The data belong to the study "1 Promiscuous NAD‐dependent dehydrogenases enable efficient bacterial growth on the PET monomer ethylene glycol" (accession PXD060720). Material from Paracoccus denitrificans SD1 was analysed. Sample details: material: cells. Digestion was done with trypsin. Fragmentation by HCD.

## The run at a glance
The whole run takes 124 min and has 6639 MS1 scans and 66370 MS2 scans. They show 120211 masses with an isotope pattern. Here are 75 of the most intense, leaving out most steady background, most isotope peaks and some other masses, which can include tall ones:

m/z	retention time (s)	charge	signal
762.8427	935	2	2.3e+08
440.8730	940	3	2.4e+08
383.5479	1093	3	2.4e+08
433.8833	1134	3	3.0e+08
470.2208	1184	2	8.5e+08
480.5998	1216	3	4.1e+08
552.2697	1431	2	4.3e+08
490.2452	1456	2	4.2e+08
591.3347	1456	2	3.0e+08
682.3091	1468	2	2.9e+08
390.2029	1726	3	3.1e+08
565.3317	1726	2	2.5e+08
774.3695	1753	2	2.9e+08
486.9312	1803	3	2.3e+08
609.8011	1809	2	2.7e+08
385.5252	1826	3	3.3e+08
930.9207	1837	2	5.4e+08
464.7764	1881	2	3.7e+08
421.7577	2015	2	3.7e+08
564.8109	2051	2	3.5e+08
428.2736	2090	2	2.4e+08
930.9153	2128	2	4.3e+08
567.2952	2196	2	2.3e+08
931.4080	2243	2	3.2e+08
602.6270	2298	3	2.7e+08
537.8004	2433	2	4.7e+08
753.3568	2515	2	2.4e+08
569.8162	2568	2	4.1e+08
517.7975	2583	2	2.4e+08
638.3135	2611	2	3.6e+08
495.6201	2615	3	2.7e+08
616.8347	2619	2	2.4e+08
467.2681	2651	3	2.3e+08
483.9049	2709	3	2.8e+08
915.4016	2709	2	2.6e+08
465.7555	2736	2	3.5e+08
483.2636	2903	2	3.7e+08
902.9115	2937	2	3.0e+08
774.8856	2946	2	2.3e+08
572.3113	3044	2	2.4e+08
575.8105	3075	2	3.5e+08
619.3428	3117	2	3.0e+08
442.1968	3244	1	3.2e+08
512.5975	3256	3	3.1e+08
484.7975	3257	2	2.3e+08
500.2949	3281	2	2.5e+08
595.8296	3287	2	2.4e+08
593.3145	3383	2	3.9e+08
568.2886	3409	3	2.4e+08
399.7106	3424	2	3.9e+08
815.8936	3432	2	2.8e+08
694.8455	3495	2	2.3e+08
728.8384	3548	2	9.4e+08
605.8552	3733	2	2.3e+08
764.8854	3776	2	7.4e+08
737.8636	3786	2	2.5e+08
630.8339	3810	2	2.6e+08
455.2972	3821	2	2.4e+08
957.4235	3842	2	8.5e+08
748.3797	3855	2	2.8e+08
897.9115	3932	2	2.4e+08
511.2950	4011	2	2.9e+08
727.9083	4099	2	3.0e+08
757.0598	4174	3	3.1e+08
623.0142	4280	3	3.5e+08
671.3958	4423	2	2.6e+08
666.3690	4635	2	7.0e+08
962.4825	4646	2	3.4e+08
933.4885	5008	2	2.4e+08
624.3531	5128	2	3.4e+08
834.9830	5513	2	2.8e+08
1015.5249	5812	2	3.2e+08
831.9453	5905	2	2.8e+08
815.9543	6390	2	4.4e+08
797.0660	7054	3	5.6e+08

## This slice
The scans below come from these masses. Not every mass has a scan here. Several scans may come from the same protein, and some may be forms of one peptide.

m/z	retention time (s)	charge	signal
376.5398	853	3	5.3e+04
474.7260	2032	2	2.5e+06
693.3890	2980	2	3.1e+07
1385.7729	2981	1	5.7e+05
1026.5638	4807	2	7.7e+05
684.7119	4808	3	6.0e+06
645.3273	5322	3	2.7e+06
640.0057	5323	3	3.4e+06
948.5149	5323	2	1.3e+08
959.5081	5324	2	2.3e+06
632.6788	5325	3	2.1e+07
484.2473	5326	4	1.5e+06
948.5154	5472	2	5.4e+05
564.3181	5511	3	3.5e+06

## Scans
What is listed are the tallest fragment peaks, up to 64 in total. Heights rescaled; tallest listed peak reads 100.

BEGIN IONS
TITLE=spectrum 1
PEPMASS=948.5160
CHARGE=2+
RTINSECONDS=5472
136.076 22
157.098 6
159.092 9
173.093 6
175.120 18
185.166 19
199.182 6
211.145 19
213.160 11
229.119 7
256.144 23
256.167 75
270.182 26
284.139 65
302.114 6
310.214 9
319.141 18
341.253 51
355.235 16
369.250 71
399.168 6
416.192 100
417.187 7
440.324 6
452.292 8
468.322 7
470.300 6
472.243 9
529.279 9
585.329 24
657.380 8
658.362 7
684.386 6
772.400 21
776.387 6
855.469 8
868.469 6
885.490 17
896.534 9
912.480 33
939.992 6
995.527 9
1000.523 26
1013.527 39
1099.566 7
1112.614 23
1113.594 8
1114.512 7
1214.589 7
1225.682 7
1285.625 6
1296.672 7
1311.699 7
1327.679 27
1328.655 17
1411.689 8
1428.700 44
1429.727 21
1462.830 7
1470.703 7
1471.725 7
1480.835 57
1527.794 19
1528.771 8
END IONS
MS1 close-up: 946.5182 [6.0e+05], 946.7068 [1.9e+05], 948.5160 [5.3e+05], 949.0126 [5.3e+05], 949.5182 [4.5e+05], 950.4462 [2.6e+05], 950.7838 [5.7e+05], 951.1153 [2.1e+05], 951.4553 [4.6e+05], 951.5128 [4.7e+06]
Assignments: y2 at 319.141 | y3 at 416.192 | y4 at 529.279 | y5 at 657.380 | y6 at 772.400 | y7 at 885.490 | y8 at 1000.523 | y9 at 1099.566 | y12 at 1327.679 | y13 at 1428.700 | y14 at 1527.794 | b2 at 157.098 | b3 at 256.167 | b4 at 369.250 | b5 at 468.322 | b10 at 896.534 | b14^2+ at 684.386 | b15 at 1480.835 | y2-17 at 302.114 | y3-17 at 399.168 | y7-17 at 868.469 | y13-17 at 1411.689 | b15-18 at 1462.830 | a4 at 341.253 | a5 at 440.324 | precursor-17^2+ at 939.992 | int. VI-28 at 185.166 | int. LP at 211.145 | int. VI at 213.160 | int. DL at 229.119 | int. PW-28 at 256.144 | int. GVI at 270.182 | int. PW at 284.139 | int. LDKL at 470.300 | int. DLDK at 472.243 | imm(W) at 159.092
Ranking:
  VGVIVTGGNVDLDKLPWN - 99%
Source protein: beta-hydroxyaspartate dehydratase (bhcB, A1B8Z2)

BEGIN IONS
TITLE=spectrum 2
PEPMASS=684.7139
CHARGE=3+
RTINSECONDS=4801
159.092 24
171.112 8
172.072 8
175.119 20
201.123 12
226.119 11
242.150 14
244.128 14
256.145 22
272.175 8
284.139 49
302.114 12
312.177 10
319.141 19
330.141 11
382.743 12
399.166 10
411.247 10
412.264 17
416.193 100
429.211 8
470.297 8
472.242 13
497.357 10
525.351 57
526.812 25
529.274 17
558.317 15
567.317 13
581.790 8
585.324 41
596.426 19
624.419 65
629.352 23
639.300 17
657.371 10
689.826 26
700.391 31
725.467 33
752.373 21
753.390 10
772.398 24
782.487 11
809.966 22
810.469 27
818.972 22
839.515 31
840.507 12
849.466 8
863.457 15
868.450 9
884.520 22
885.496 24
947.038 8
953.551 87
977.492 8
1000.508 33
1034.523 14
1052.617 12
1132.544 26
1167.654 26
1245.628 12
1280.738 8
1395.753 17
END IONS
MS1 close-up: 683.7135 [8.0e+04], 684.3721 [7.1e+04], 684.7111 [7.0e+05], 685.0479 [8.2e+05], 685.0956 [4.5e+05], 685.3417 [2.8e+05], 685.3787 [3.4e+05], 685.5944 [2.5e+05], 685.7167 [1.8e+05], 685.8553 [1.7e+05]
Compared with scan 1, the neutral mass is about 156.10 Da heavier. Shared peaks include that scan's y2, y3, y4, y5, y6 and y8. Shifted by that mass: scan 1's b3 to 412.264 (b4 here), b4 to 525.351 (b5 here), b5 to 624.419 (b6 here), b10 to 1052.617 (b11 here).
Assignments: y2 at 319.141 | y3 at 416.193 | y4 at 529.274 | y5 at 657.371 | y6 at 772.398 | y8 at 1000.508 | b4 at 412.264 | b5 at 525.351 | b6 at 624.419 | b7 at 725.467 | b8 at 782.487 | b9 at 839.515 | b10 at 953.551 | b11 at 1052.617 | b11^2+ at 526.812 | b12 at 1167.654 | b13 at 1280.738 | b14 at 1395.753 | b16^2+ at 818.972 | y2-17 at 302.114 | y3-17 at 399.166 | y7-17 at 868.450 | b8-18^2+ at 382.743 | b9-18^2+ at 411.247 | b16-18^2+ at 809.966 | b16-17^2+ at 810.469 | a5 at 497.357 | a6 at 596.426 | int. GN at 172.072 | int. VT at 201.123 | int. DK at 244.128 | int. PW-28 at 256.145 | int. PW at 284.139 | int. TGGN at 330.141 | int. LDKL at 470.297 | int. DLDK at 472.242 | imm(W) at 159.092
Ranking:
  RVGVIVTGGNVDLDKLPWN - 99%
Source protein: beta-hydroxyaspartate dehydratase (bhcB, A1B8Z2)

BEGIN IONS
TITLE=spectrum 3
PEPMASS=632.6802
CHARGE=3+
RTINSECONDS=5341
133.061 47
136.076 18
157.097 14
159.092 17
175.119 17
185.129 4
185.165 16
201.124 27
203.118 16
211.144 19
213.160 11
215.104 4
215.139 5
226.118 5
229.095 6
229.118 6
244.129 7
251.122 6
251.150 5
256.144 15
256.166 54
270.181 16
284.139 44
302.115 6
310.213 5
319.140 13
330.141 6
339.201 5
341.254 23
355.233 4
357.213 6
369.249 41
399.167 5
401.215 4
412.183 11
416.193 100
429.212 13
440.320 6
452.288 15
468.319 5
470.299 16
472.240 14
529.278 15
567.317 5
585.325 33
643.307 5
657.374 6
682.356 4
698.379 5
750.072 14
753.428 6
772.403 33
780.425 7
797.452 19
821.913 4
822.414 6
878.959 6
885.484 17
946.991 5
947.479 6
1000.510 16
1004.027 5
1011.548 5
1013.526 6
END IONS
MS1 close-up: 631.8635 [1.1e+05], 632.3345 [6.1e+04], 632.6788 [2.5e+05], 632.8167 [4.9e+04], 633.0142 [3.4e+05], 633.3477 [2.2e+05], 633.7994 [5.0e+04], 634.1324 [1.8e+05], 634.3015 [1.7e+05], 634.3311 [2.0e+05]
The same neutral mass as scan 1, in a different charge state, but 2 min earlier. Recurring here: that scan's b5, y2, y3, y4, y5, y6, y7 and y8.
Assignments: y1 at 133.061 | y2 at 319.140 | y3 at 416.193 | y4 at 529.278 | y5 at 657.374 | y6 at 772.403 | y7 at 885.484 | y8 at 1000.510 | b2 at 157.097 | b3 at 256.166 | b4 at 369.249 | b5 at 468.319 | b9 at 797.452 | b11 at 1011.548 | y2-17 at 302.115 | y3-17 at 399.167 | b9-17 at 780.425 | a4 at 341.254 | a5 at 440.320 | int. VI-28 at 185.165 | int. VT at 201.124 | int. LP at 211.144 | int. VI at 213.160 | int. VD at 215.104 | int. GGN at 229.095 | int. DL at 229.118 | int. DK at 244.129 | int. PW-28 at 256.144 | int. GVI at 270.181 | int. PW at 284.139 | int. TGGN at 330.141 | int. LDK at 357.213 | int. LDKL at 470.299 | int. DLDK at 472.240 | imm(W) at 159.092
Ranking:
  VGVIVTGGNVDLDKLPWN - 99%
Source protein: beta-hydroxyaspartate dehydratase (bhcB, A1B8Z2)

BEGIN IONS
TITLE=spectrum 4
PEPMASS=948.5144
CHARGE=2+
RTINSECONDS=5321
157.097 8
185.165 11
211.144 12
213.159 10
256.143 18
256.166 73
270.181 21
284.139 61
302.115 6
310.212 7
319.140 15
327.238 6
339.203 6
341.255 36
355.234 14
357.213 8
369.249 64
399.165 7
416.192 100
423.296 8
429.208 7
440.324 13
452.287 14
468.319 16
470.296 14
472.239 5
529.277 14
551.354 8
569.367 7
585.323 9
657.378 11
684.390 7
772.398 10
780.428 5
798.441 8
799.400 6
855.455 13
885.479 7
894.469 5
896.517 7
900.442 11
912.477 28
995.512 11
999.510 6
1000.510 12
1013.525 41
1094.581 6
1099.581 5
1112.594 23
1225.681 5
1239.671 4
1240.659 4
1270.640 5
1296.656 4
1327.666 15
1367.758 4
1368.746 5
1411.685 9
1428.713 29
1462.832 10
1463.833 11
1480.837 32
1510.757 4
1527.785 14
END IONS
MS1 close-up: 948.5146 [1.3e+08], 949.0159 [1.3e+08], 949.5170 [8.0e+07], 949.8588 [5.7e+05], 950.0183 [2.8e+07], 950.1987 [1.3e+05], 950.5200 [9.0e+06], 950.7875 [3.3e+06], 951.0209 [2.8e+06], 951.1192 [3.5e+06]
The same precursor as scan 1, but 3 min earlier. Shared peaks include scan 1's y5, y6, y7, y8, y9, y12, y13 and y14.
Assignments: y2 at 319.140 | y3 at 416.192 | y4 at 529.277 | y5 at 657.378 | y6 at 772.398 | y7 at 885.479 | y8 at 1000.510 | y9 at 1099.581 | y11 at 1270.640 | y12 at 1327.666 | y13 at 1428.713 | y14 at 1527.785 | b2 at 157.097 | b3 at 256.166 | b4 at 369.249 | b5 at 468.319 | b6 at 569.367 | b10 at 896.517 | b13 at 1239.671 | b14 at 1367.758 | b15 at 1480.837 | y2-17 at 302.115 | y3-17 at 399.165 | y13-17 at 1411.685 | y14-17 at 1510.757 | b6-18 at 551.354 | b9-17 at 780.428 | b15-18 at 1462.832 | a4 at 341.255 | a5 at 440.324 | int. VI-28 at 185.165 | int. LP at 211.144 | int. VI at 213.159 | int. PW-28 at 256.143 | int. GVI at 270.181 | int. PW at 284.139 | int. LDK at 357.213 | int. LDKL at 470.296 | int. DLDK at 472.239 | b15-18 isotope at 1463.833
Ranking:
  VGVIVTGGNVDLDKLPWN - 99%
Source protein: beta-hydroxyaspartate dehydratase (bhcB, A1B8Z2)

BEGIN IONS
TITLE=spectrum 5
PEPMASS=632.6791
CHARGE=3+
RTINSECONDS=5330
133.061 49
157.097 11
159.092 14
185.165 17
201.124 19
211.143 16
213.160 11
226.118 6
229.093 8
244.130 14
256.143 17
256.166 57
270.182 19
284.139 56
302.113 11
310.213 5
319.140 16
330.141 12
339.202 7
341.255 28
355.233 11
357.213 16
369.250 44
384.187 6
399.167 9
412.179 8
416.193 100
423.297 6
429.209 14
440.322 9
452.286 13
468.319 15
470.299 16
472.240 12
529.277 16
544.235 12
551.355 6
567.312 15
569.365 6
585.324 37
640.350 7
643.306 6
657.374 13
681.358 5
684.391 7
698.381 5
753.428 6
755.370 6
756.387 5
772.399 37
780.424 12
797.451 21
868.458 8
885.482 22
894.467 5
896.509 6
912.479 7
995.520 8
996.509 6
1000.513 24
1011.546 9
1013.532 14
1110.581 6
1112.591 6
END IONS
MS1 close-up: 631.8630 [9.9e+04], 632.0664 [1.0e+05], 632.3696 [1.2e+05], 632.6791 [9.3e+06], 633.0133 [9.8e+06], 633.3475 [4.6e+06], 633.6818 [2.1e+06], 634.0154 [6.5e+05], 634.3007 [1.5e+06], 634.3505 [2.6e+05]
Same neutral mass as scan 4, at another charge and at about the same time. Shared peaks include that scan's b6, y2, y3, y4, y5, y6, y7 and y8.
Assignments: y1 at 133.061 | y2 at 319.140 | y3 at 416.193 | y4 at 529.277 | y5 at 657.374 | y6 at 772.399 | y7 at 885.482 | y8 at 1000.513 | b2 at 157.097 | b3 at 256.166 | b4 at 369.250 | b5 at 468.319 | b6 at 569.365 | b9 at 797.451 | b11 at 1011.546 | y2-17 at 302.113 | y3-17 at 399.167 | y5-17 at 640.350 | y6-17 at 755.370 | y7-17 at 868.458 | b6-18 at 551.355 | b9-17 at 780.424 | a4 at 341.255 | a5 at 440.322 | int. VI-28 at 185.165 | int. VT at 201.124 | int. LP at 211.143 | int. VI at 213.160 | int. GGN at 229.093 | int. DK at 244.130 | int. PW-28 at 256.143 | int. GVI at 270.182 | int. PW at 284.139 | int. TGGN at 330.141 | int. LDK at 357.213 | int. LDKL at 470.299 | int. DLDK at 472.240 | imm(W) at 159.092
Ranking:
  VGVIVTGGNVDLDKLPWN - 99%
Source protein: beta-hydroxyaspartate dehydratase (bhcB, A1B8Z2)

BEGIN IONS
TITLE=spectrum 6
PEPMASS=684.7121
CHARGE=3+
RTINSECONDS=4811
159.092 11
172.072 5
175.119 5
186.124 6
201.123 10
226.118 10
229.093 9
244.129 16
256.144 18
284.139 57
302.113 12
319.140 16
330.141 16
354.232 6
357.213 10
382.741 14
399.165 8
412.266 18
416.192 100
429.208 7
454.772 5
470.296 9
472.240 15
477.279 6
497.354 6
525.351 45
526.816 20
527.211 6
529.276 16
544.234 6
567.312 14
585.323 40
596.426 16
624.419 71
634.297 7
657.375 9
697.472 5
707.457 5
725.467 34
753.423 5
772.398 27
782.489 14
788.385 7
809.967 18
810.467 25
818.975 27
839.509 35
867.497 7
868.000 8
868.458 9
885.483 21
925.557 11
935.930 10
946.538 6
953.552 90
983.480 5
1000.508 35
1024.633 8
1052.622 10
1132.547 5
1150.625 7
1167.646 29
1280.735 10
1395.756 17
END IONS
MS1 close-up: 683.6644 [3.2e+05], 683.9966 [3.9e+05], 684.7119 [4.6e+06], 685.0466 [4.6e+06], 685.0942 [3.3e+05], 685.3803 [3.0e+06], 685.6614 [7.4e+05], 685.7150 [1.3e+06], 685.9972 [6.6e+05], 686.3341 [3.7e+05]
Same precursor as scan 2 and at about the same time. The peaks in common include that scan's b14, b16^2+, y2, y3, y4, y5, y6 and y8.
Assignments: y2 at 319.140 | y3 at 416.192 | y4 at 529.276 | y5 at 657.375 | y6 at 772.398 | y7 at 885.483 | y8 at 1000.508 | b4 at 412.266 | b5 at 525.351 | b6 at 624.419 | b7 at 725.467 | b8 at 782.489 | b9 at 839.509 | b10 at 953.552 | b10^2+ at 477.279 | b11 at 1052.622 | b11^2+ at 526.816 | b12 at 1167.646 | b13 at 1280.735 | b14 at 1395.756 | b16^2+ at 818.975 | b17^2+ at 867.497 | y2-17 at 302.113 | y3-17 at 399.165 | y7-17 at 868.458 | y8-17 at 983.480 | b7-18 at 707.457 | b7-18^2+ at 354.232 | b8-18^2+ at 382.741 | b12-17 at 1150.625 | b15-18^2+ at 753.423 | b16-18^2+ at 809.967 | a5 at 497.354 | a6 at 596.426 | a7 at 697.472 | a10 at 925.557 | int. GN at 172.072 | int. VT at 201.123 | int. GGN at 229.093 | int. DK at 244.129 | int. PW-28 at 256.144 | int. PW at 284.139 | int. TGGN at 330.141 | int. LDK at 357.213 | int. LDKL at 470.296 | int. DLDK at 472.240 | imm(W) at 159.092 | b16-18^2+ isotope at 810.467 | b17^2+ isotope at 868.000
Ranking:
  RVGVIVTGGNVDLDKLPWN - 99%
Source protein: beta-hydroxyaspartate dehydratase (bhcB, A1B8Z2)

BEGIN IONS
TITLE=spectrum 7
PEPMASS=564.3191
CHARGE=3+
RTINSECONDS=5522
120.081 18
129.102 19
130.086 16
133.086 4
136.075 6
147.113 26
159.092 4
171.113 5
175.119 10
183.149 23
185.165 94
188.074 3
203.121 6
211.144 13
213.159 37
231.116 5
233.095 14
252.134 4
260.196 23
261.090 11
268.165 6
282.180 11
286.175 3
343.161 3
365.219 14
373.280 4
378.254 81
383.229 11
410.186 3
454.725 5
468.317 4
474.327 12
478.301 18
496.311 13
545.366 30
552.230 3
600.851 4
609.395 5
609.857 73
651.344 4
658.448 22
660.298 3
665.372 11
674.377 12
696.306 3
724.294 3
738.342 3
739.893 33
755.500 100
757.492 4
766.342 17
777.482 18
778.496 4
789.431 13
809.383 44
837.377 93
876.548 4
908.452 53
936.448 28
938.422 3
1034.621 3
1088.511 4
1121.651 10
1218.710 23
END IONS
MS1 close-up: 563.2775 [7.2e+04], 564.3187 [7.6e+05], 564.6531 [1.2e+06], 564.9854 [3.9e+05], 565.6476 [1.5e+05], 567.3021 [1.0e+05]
Assignments: no ion series assigned
Ranking: unknown

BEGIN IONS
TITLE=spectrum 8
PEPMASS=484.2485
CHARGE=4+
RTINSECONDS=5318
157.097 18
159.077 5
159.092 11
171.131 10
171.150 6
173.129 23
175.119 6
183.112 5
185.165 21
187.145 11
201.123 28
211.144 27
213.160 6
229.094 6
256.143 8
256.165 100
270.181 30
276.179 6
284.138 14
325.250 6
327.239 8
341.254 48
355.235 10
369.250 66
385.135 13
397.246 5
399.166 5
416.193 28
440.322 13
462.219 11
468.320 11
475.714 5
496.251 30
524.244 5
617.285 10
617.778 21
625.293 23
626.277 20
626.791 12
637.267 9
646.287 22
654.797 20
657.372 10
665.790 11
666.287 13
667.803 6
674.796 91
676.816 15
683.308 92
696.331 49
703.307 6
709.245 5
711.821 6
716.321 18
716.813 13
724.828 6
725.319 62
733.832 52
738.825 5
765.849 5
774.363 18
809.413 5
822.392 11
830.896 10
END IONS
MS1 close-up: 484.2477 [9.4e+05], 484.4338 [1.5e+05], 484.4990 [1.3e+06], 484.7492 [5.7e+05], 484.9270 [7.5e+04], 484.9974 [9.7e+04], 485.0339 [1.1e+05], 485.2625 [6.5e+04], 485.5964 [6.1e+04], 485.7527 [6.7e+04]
Relative to scan 3, the neutral mass is about 37.95 Da heavier. Shared peaks include that scan's b2, b3, b4, b5, y3 and y5.
Assignments: y3 at 416.193 | y5 at 657.372 | y7^2+ at 462.219 | y11^2+ at 654.797 | y12^2+ at 683.308 | y13^2+ at 733.832 | b2 at 157.097 | b3 at 256.165 | b4 at 369.250 | b5 at 468.320 | y3-17 at 399.166 | y10-18^2+ at 617.285 | y10-17^2+ at 617.778 | y11-17^2+ at 646.287 | y12-17^2+ at 674.796 | y13-18^2+ at 724.828 | y13-17^2+ at 725.319 | y14-18^2+ at 774.363 | y15-18^2+ at 830.896 | a4 at 341.254 | a5 at 440.322 | int. TG at 159.077 | int. VT-28 at 173.129 | int. VT-18 at 183.112 | int. VI-28 at 185.165 | int. VT at 201.123 | int. LP at 211.144 | int. VI at 213.160 | int. GGN at 229.094 | int. PW-28 at 256.143 | int. GVI at 270.181 | int. PW at 284.138 | imm(W) at 159.092
Ranking:
  VGVIVTGGNVDLDKLPWN plus a calcium ion in place of two protons (+37.947 Da), site not determined - 90%
Source protein: beta-hydroxyaspartate dehydratase (bhcB, A1B8Z2)

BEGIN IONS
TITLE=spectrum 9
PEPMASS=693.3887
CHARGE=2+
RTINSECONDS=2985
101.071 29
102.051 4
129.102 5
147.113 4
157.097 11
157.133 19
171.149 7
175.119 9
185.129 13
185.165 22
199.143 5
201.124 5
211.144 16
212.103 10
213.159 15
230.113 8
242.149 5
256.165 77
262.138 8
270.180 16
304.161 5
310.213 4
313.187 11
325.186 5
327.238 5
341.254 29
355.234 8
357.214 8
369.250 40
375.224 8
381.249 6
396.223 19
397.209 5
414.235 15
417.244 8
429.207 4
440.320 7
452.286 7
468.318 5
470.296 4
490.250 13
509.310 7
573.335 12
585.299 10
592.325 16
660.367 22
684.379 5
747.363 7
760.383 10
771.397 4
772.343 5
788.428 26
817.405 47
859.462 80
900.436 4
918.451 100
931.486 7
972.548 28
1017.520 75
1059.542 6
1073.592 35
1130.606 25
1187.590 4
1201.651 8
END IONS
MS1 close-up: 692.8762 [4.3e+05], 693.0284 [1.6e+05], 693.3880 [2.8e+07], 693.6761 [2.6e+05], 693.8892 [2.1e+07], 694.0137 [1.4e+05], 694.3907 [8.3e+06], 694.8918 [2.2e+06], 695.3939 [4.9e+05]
Against scan 4, this peptide measures about 510.25 Da lighter. The peaks in common include that scan's b2, b3, b4 and b5. Moved by the same mass: that scan's y6 to 262.138 (y2 here), y7 to 375.224 (y3 here), y8 to 490.250 (y4 here), y11 to 760.383 (y7 here), y12 to 817.405 (y8 here).
Assignments: y1 at 147.113 | y2 at 262.138 | y3 at 375.224 | y4 at 490.250 | y7 at 760.383 | y8 at 817.405 | y9 at 918.451 | y10 at 1017.520 | y11 at 1130.606 | b2 at 157.097 | b3 at 256.165 | b4 at 369.250 | b5 at 468.318 | y3-18 at 357.214 | y9-18 at 900.436 | a2 at 129.102 | a4 at 341.254 | a5 at 440.320 | precursor-18^2+ at 684.379 | int. VI-28 at 185.165 | int. VT at 201.124 | int. VI at 213.159 | int. GVI at 270.180
Ranking:
  VGVIVTGGNVDLDK - 90%
Source protein: beta-hydroxyaspartate dehydratase (bhcB, A1B8Z2)
Looks chimeric with: ALQTLAQSGVLER (2+, m/z 693.39): y1 at 175.119 | b2 at 185.129 | y2 at 304.161 | b3 at 313.187 | b4 at 414.235 | y3 at 417.244 | y5 at 573.335 | y6 at 660.367 | y7 at 788.428 | y8 at 859.462 | y9 at 972.548 | y10 at 1073.592 | y11 at 1201.651

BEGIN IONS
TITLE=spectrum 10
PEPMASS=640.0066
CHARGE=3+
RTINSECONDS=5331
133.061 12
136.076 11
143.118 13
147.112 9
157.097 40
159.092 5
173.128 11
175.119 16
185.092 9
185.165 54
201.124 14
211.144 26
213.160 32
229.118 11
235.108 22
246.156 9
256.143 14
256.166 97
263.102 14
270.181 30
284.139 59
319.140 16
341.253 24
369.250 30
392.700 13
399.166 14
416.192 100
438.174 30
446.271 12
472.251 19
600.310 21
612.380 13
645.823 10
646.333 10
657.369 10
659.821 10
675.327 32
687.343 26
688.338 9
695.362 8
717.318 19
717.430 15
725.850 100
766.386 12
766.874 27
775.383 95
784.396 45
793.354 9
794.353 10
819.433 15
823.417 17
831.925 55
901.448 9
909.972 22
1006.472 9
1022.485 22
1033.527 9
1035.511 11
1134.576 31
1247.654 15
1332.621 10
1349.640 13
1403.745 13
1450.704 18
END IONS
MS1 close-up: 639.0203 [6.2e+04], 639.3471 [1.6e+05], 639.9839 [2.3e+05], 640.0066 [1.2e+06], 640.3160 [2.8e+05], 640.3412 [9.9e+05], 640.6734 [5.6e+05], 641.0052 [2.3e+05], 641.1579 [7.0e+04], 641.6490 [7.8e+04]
Relative to scan 3, this peptide measures about 21.98 Da heavier. Recurring here: that scan's b2, b3, b4, y1, y2, y3 and y5. Moved by the same mass: that scan's b11 to 1033.527, y8 to 1022.485.
Assignments: y1 at 133.061 | y2 at 319.140 | y3 at 416.192 | y5 at 657.369 | y8 at 1022.485 | y12 at 1349.640 | y12^2+ at 675.327 | y13 at 1450.704 | y13^2+ at 725.850 | y14^2+ at 775.383 | y15^2+ at 831.925 | y17^2+ at 909.972 | b2 at 157.097 | b3 at 256.166 | b4 at 369.250 | b11 at 1033.527 | b14^2+ at 695.362 | y3-17 at 399.166 | y12-17 at 1332.621 | y14-18^2+ at 766.386 | y14-17^2+ at 766.874 | y15-17^2+ at 823.417 | y17-17^2+ at 901.448 | a4 at 341.253 | int. VT-28 at 173.128 | int. VI-28 at 185.165 | int. VT at 201.124 | int. LP at 211.144 | int. VI at 213.160 | int. LD at 229.118 | int. PW-28 at 256.143 | int. GVI at 270.181 | int. PW at 284.139 | imm(W) at 159.092
Ranking:
  VGVIVTGGNVDLDKLPWN with a sodium ion in place of a proton (+21.982 Da) (unlocalised) - 90%
Source protein: beta-hydroxyaspartate dehydratase (bhcB, A1B8Z2)

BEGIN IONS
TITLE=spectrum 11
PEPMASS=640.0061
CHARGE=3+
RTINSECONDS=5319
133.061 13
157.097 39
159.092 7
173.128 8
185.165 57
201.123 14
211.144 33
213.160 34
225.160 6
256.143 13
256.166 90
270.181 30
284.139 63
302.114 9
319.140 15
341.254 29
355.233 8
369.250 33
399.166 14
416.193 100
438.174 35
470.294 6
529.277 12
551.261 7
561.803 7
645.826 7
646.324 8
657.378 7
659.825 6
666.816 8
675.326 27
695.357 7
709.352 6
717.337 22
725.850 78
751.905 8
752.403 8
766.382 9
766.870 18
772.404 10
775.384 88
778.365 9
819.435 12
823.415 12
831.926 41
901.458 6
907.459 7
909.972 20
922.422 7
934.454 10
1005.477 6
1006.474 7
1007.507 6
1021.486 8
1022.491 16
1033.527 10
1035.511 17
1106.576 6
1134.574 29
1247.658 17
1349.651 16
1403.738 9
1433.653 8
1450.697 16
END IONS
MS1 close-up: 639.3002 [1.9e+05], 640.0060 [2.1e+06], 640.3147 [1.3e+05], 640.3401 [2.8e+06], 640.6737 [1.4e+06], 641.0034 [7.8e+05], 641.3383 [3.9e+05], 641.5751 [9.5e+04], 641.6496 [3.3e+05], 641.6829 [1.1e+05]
Same precursor as scan 10 and at about the same time. Recurring here: that scan's y8, y12, y12^2+, y13, y13^2+, y14^2+, y15^2+ and y17^2+.
Assignments: y1 at 133.061 | y2 at 319.140 | y3 at 416.193 | y4 at 529.277 | y5 at 657.378 | y6 at 772.404 | y8 at 1022.491 | y12 at 1349.651 | y12^2+ at 675.326 | y13 at 1450.697 | y13^2+ at 725.850 | y14^2+ at 775.384 | y15^2+ at 831.926 | y17^2+ at 909.972 | b2 at 157.097 | b3 at 256.166 | b4 at 369.250 | b11 at 1033.527 | b15^2+ at 751.905 | y2-17 at 302.114 | y3-17 at 399.166 | y12-17^2+ at 666.816 | y13-17^2+ at 717.337 | y14-18^2+ at 766.382 | y14-17^2+ at 766.870 | y15-17^2+ at 823.415 | y17-17^2+ at 901.458 | a4 at 341.254 | int. VT-28 at 173.128 | int. VI-28 at 185.165 | int. VT at 201.123 | int. LP at 211.144 | int. VI at 213.160 | int. PW-28 at 256.143 | int. GVI at 270.181 | int. PW at 284.139 | int. LDKL at 470.294 | imm(W) at 159.092 | b15^2+ isotope at 752.403
Ranking:
  VGVIVTGGNVDLDKLPWN plus a sodium ion in place of a proton (+21.982 Da), site not determined - 90%
Source protein: beta-hydroxyaspartate dehydratase (bhcB, A1B8Z2)

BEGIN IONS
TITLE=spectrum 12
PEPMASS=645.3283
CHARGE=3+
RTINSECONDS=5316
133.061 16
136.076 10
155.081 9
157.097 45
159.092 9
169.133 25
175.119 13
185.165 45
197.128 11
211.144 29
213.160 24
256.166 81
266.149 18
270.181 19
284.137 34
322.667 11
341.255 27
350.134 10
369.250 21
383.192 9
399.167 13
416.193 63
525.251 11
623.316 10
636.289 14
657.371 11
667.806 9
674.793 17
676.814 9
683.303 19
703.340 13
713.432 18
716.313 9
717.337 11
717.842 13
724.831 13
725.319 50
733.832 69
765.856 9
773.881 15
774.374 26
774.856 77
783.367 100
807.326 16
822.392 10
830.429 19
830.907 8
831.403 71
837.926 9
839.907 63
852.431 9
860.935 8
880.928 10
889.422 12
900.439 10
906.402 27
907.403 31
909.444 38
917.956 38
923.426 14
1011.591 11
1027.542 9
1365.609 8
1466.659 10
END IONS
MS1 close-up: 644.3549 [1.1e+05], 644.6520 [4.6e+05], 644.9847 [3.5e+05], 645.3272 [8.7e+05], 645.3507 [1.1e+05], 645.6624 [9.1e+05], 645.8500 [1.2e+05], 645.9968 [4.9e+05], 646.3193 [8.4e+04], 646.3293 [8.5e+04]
The same neutral mass as scan 8, in a different charge state and at about the same time. The peaks in common include scan 8's b2, b3, b4, y3, y5, y12^2+ and y13^2+.
Assignments: y1 at 133.061 | y3 at 416.193 | y5 at 657.371 | y7 at 923.426 | y12 at 1365.609 | y12^2+ at 683.303 | y13 at 1466.659 | y13^2+ at 733.832 | y14^2+ at 783.367 | y15^2+ at 839.907 | y17^2+ at 917.956 | b2 at 157.097 | b3 at 256.166 | b4 at 369.250 | y3-17 at 399.167 | y7-17 at 906.402 | y12-17^2+ at 674.793 | y13-18^2+ at 724.831 | y13-17^2+ at 725.319 | y14-17^2+ at 774.856 | y15-18^2+ at 830.907 | y15-17^2+ at 831.403 | y16-17^2+ at 880.928 | y17-17^2+ at 909.444 | a4 at 341.255 | int. VI-28 at 185.165 | int. LP at 211.144 | int. VI at 213.160 | int. GVI at 270.181 | int. PW at 284.137 | imm(W) at 159.092 | y7-17 isotope at 907.403
Ranking:
  VGVIVTGGNVDLDKLPWN plus a calcium ion in place of two protons (+37.947 Da), site not determined - 90%
Source protein: beta-hydroxyaspartate dehydratase (bhcB, A1B8Z2)

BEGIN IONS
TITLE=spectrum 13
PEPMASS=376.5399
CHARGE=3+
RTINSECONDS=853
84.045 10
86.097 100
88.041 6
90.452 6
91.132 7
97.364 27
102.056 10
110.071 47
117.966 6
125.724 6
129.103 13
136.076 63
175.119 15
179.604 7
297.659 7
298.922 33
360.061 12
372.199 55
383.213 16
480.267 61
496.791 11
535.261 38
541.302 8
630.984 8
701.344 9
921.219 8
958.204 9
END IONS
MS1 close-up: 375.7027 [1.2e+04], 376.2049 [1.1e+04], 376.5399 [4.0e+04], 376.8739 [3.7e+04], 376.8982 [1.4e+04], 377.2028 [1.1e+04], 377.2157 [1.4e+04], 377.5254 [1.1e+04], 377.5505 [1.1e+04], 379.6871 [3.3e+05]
Assignments: y1 at 175.119 | y3 at 383.213 | y4 at 480.267 | b3 at 372.199 | b4 at 535.261 | imm(Q-17) at 84.045 | imm(L/I) at 86.097 | imm(H) at 110.071 | imm(Y) at 136.076
Ranking:
  RSQYLPHAR - 99%
Source protein: Lytic transglycosylase, catalytic (Pden_3807, A1B8M9)

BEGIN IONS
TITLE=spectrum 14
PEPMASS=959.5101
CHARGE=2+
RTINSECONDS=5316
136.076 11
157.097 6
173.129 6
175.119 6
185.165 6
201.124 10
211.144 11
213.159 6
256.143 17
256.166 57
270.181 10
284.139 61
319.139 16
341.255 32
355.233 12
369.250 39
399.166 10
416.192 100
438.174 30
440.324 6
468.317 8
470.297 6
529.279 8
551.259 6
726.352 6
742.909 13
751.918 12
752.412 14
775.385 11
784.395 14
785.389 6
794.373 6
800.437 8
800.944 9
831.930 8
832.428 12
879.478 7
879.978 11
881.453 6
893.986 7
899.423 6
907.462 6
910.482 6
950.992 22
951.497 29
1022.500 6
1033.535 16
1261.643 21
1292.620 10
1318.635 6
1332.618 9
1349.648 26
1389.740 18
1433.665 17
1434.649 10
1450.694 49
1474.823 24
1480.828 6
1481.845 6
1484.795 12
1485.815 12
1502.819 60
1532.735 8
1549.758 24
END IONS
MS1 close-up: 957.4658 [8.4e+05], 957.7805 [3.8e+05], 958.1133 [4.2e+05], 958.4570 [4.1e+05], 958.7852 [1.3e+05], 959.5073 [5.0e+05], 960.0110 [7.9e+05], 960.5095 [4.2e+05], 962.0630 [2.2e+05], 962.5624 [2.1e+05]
The same neutral mass as scan 10, at another charge and at about the same time. A modification may sit on another residue here, which would move the fragments between the two sites. Recurring here: that scan's b4, y2, y3, y8, y12, y13, y14^2+ and y15^2+.
Assignments: y2 at 319.139 | y3 at 416.192 | y4 at 529.279 | y6 at 794.373 | y7 at 907.462 | y8 at 1022.500 | y11 at 1292.620 | y12 at 1349.648 | y13 at 1450.694 | y14 at 1549.758 | y14^2+ at 775.385 | y15^2+ at 831.930 | y16^2+ at 881.453 | b2 at 157.097 | b3 at 256.166 | b4 at 369.250 | b5 at 468.317 | b13 at 1261.643 | b14 at 1389.740 | b15 at 1502.819 | b15^2+ at 751.918 | b16^2+ at 800.437 | y3-17 at 399.166 | y12-17 at 1332.618 | y13-17 at 1433.665 | y14-17 at 1532.735 | b15-18 at 1484.795 | b15-17 at 1485.815 | b15-18^2+ at 742.909 | a4 at 341.255 | a5 at 440.324 | a15 at 1474.823 | precursor-17^2+ at 950.992 | int. VT-28 at 173.129 | int. VI-28 at 185.165 | int. VT at 201.124 | int. LP at 211.144 | int. VI at 213.159 | int. PW-28 at 256.143 | int. GVI at 270.181 | int. PW at 284.139 | b16^2+ isotope at 800.944 | y15^2+ isotope at 832.428 | precursor-17^2+ isotope at 951.497
Ranking:
  VGVIVTGGNVDLDKLPWN with a sodium ion in place of a proton (+21.982 Da) (unlocalised) - 90%
Source protein: beta-hydroxyaspartate dehydratase (bhcB, A1B8Z2)

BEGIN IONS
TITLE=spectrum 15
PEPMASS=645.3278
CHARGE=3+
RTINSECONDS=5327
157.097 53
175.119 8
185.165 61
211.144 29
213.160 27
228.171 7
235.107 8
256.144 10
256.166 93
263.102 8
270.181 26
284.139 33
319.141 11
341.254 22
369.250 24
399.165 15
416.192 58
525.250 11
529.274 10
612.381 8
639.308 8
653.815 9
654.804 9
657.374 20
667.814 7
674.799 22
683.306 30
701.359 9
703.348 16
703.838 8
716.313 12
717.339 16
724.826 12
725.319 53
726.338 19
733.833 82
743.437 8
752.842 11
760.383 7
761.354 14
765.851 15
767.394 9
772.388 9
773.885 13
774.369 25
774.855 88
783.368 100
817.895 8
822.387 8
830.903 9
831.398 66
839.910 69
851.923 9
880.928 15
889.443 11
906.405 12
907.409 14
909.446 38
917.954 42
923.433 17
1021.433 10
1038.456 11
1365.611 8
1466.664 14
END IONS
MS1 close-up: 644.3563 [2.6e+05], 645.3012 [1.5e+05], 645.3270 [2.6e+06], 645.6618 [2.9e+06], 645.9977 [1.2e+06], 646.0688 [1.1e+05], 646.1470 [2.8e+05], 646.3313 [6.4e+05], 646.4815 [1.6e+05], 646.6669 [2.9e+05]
Same precursor as scan 12 and at about the same time. A modification may sit on another residue here, which would move the fragments between the two sites. The peaks in common include that scan's y5, y12, y12^2+, y13, y13^2+, y14^2+, y15^2+ and y17^2+.
Assignments: y2 at 319.141 | y3 at 416.192 | y4 at 529.274 | y5 at 657.374 | y8 at 1038.456 | y11^2+ at 654.804 | y12 at 1365.611 | y12^2+ at 683.306 | y13 at 1466.664 | y13^2+ at 733.833 | y14^2+ at 783.368 | y15^2+ at 839.910 | y16^2+ at 889.443 | y17^2+ at 917.954 | b2 at 157.097 | b3 at 256.166 | b4 at 369.250 | b14^2+ at 703.348 | y3-17 at 399.165 | y8-17 at 1021.433 | y12-17^2+ at 674.799 | y13-18^2+ at 724.826 | y13-17^2+ at 725.319 | y14-18^2+ at 774.369 | y14-17^2+ at 774.855 | y15-18^2+ at 830.903 | y15-17^2+ at 831.398 | y16-17^2+ at 880.928 | y17-17^2+ at 909.446 | a3 at 228.171 | a4 at 341.254 | int. VI-28 at 185.165 | int. LP at 211.144 | int. VI at 213.160 | int. PW-28 at 256.144 | int. GVI at 270.181 | int. PW at 284.139
Ranking:
  VGVIVTGGNVDLDKLPWN + a calcium ion in place of two protons (+37.947 Da) (site open) - 90%
Source protein: beta-hydroxyaspartate dehydratase (bhcB, A1B8Z2)

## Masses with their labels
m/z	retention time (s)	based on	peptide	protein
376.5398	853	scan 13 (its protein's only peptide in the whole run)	RSQYLPHAR	Lytic transglycosylase, catalytic (A1B8M9) (rests on one peptide)
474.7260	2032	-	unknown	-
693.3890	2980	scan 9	VGVIVTGGNVDLDK	bhcB
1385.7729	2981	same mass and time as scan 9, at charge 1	VGVIVTGGNVDLDK	bhcB
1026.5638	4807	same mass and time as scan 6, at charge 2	RVGVIVTGGNVDLDKLPWN	bhcB
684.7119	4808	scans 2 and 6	RVGVIVTGGNVDLDKLPWN	bhcB
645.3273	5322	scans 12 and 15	VGVIVTGGNVDLDKLPWN, carrying a calcium ion in place of two protons (+37.947 Da) at an undetermined site	bhcB
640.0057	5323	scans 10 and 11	VGVIVTGGNVDLDKLPWN, carrying a sodium ion in place of a proton (+21.982 Da) at an undetermined site	bhcB
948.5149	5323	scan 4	VGVIVTGGNVDLDKLPWN	bhcB
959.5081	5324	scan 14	VGVIVTGGNVDLDKLPWN with a sodium ion in place of a proton (+21.982 Da); the site is not settled	bhcB
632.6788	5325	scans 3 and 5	VGVIVTGGNVDLDKLPWN	bhcB
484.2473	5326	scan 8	VGVIVTGGNVDLDKLPWN plus a calcium ion in place of two protons (+37.947 Da), site not determined	bhcB
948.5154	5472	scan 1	VGVIVTGGNVDLDKLPWN	bhcB
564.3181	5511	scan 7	unknown	-

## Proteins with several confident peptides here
- Scans 1, 2, 3, 4, 5, 6, 8, 9, 10, 11, 12, 14 and 15: 3 peptides of beta-hydroxyaspartate dehydratase (bhcB, A1B8Z2). These scans cover residues 297-315 of its 315 residues.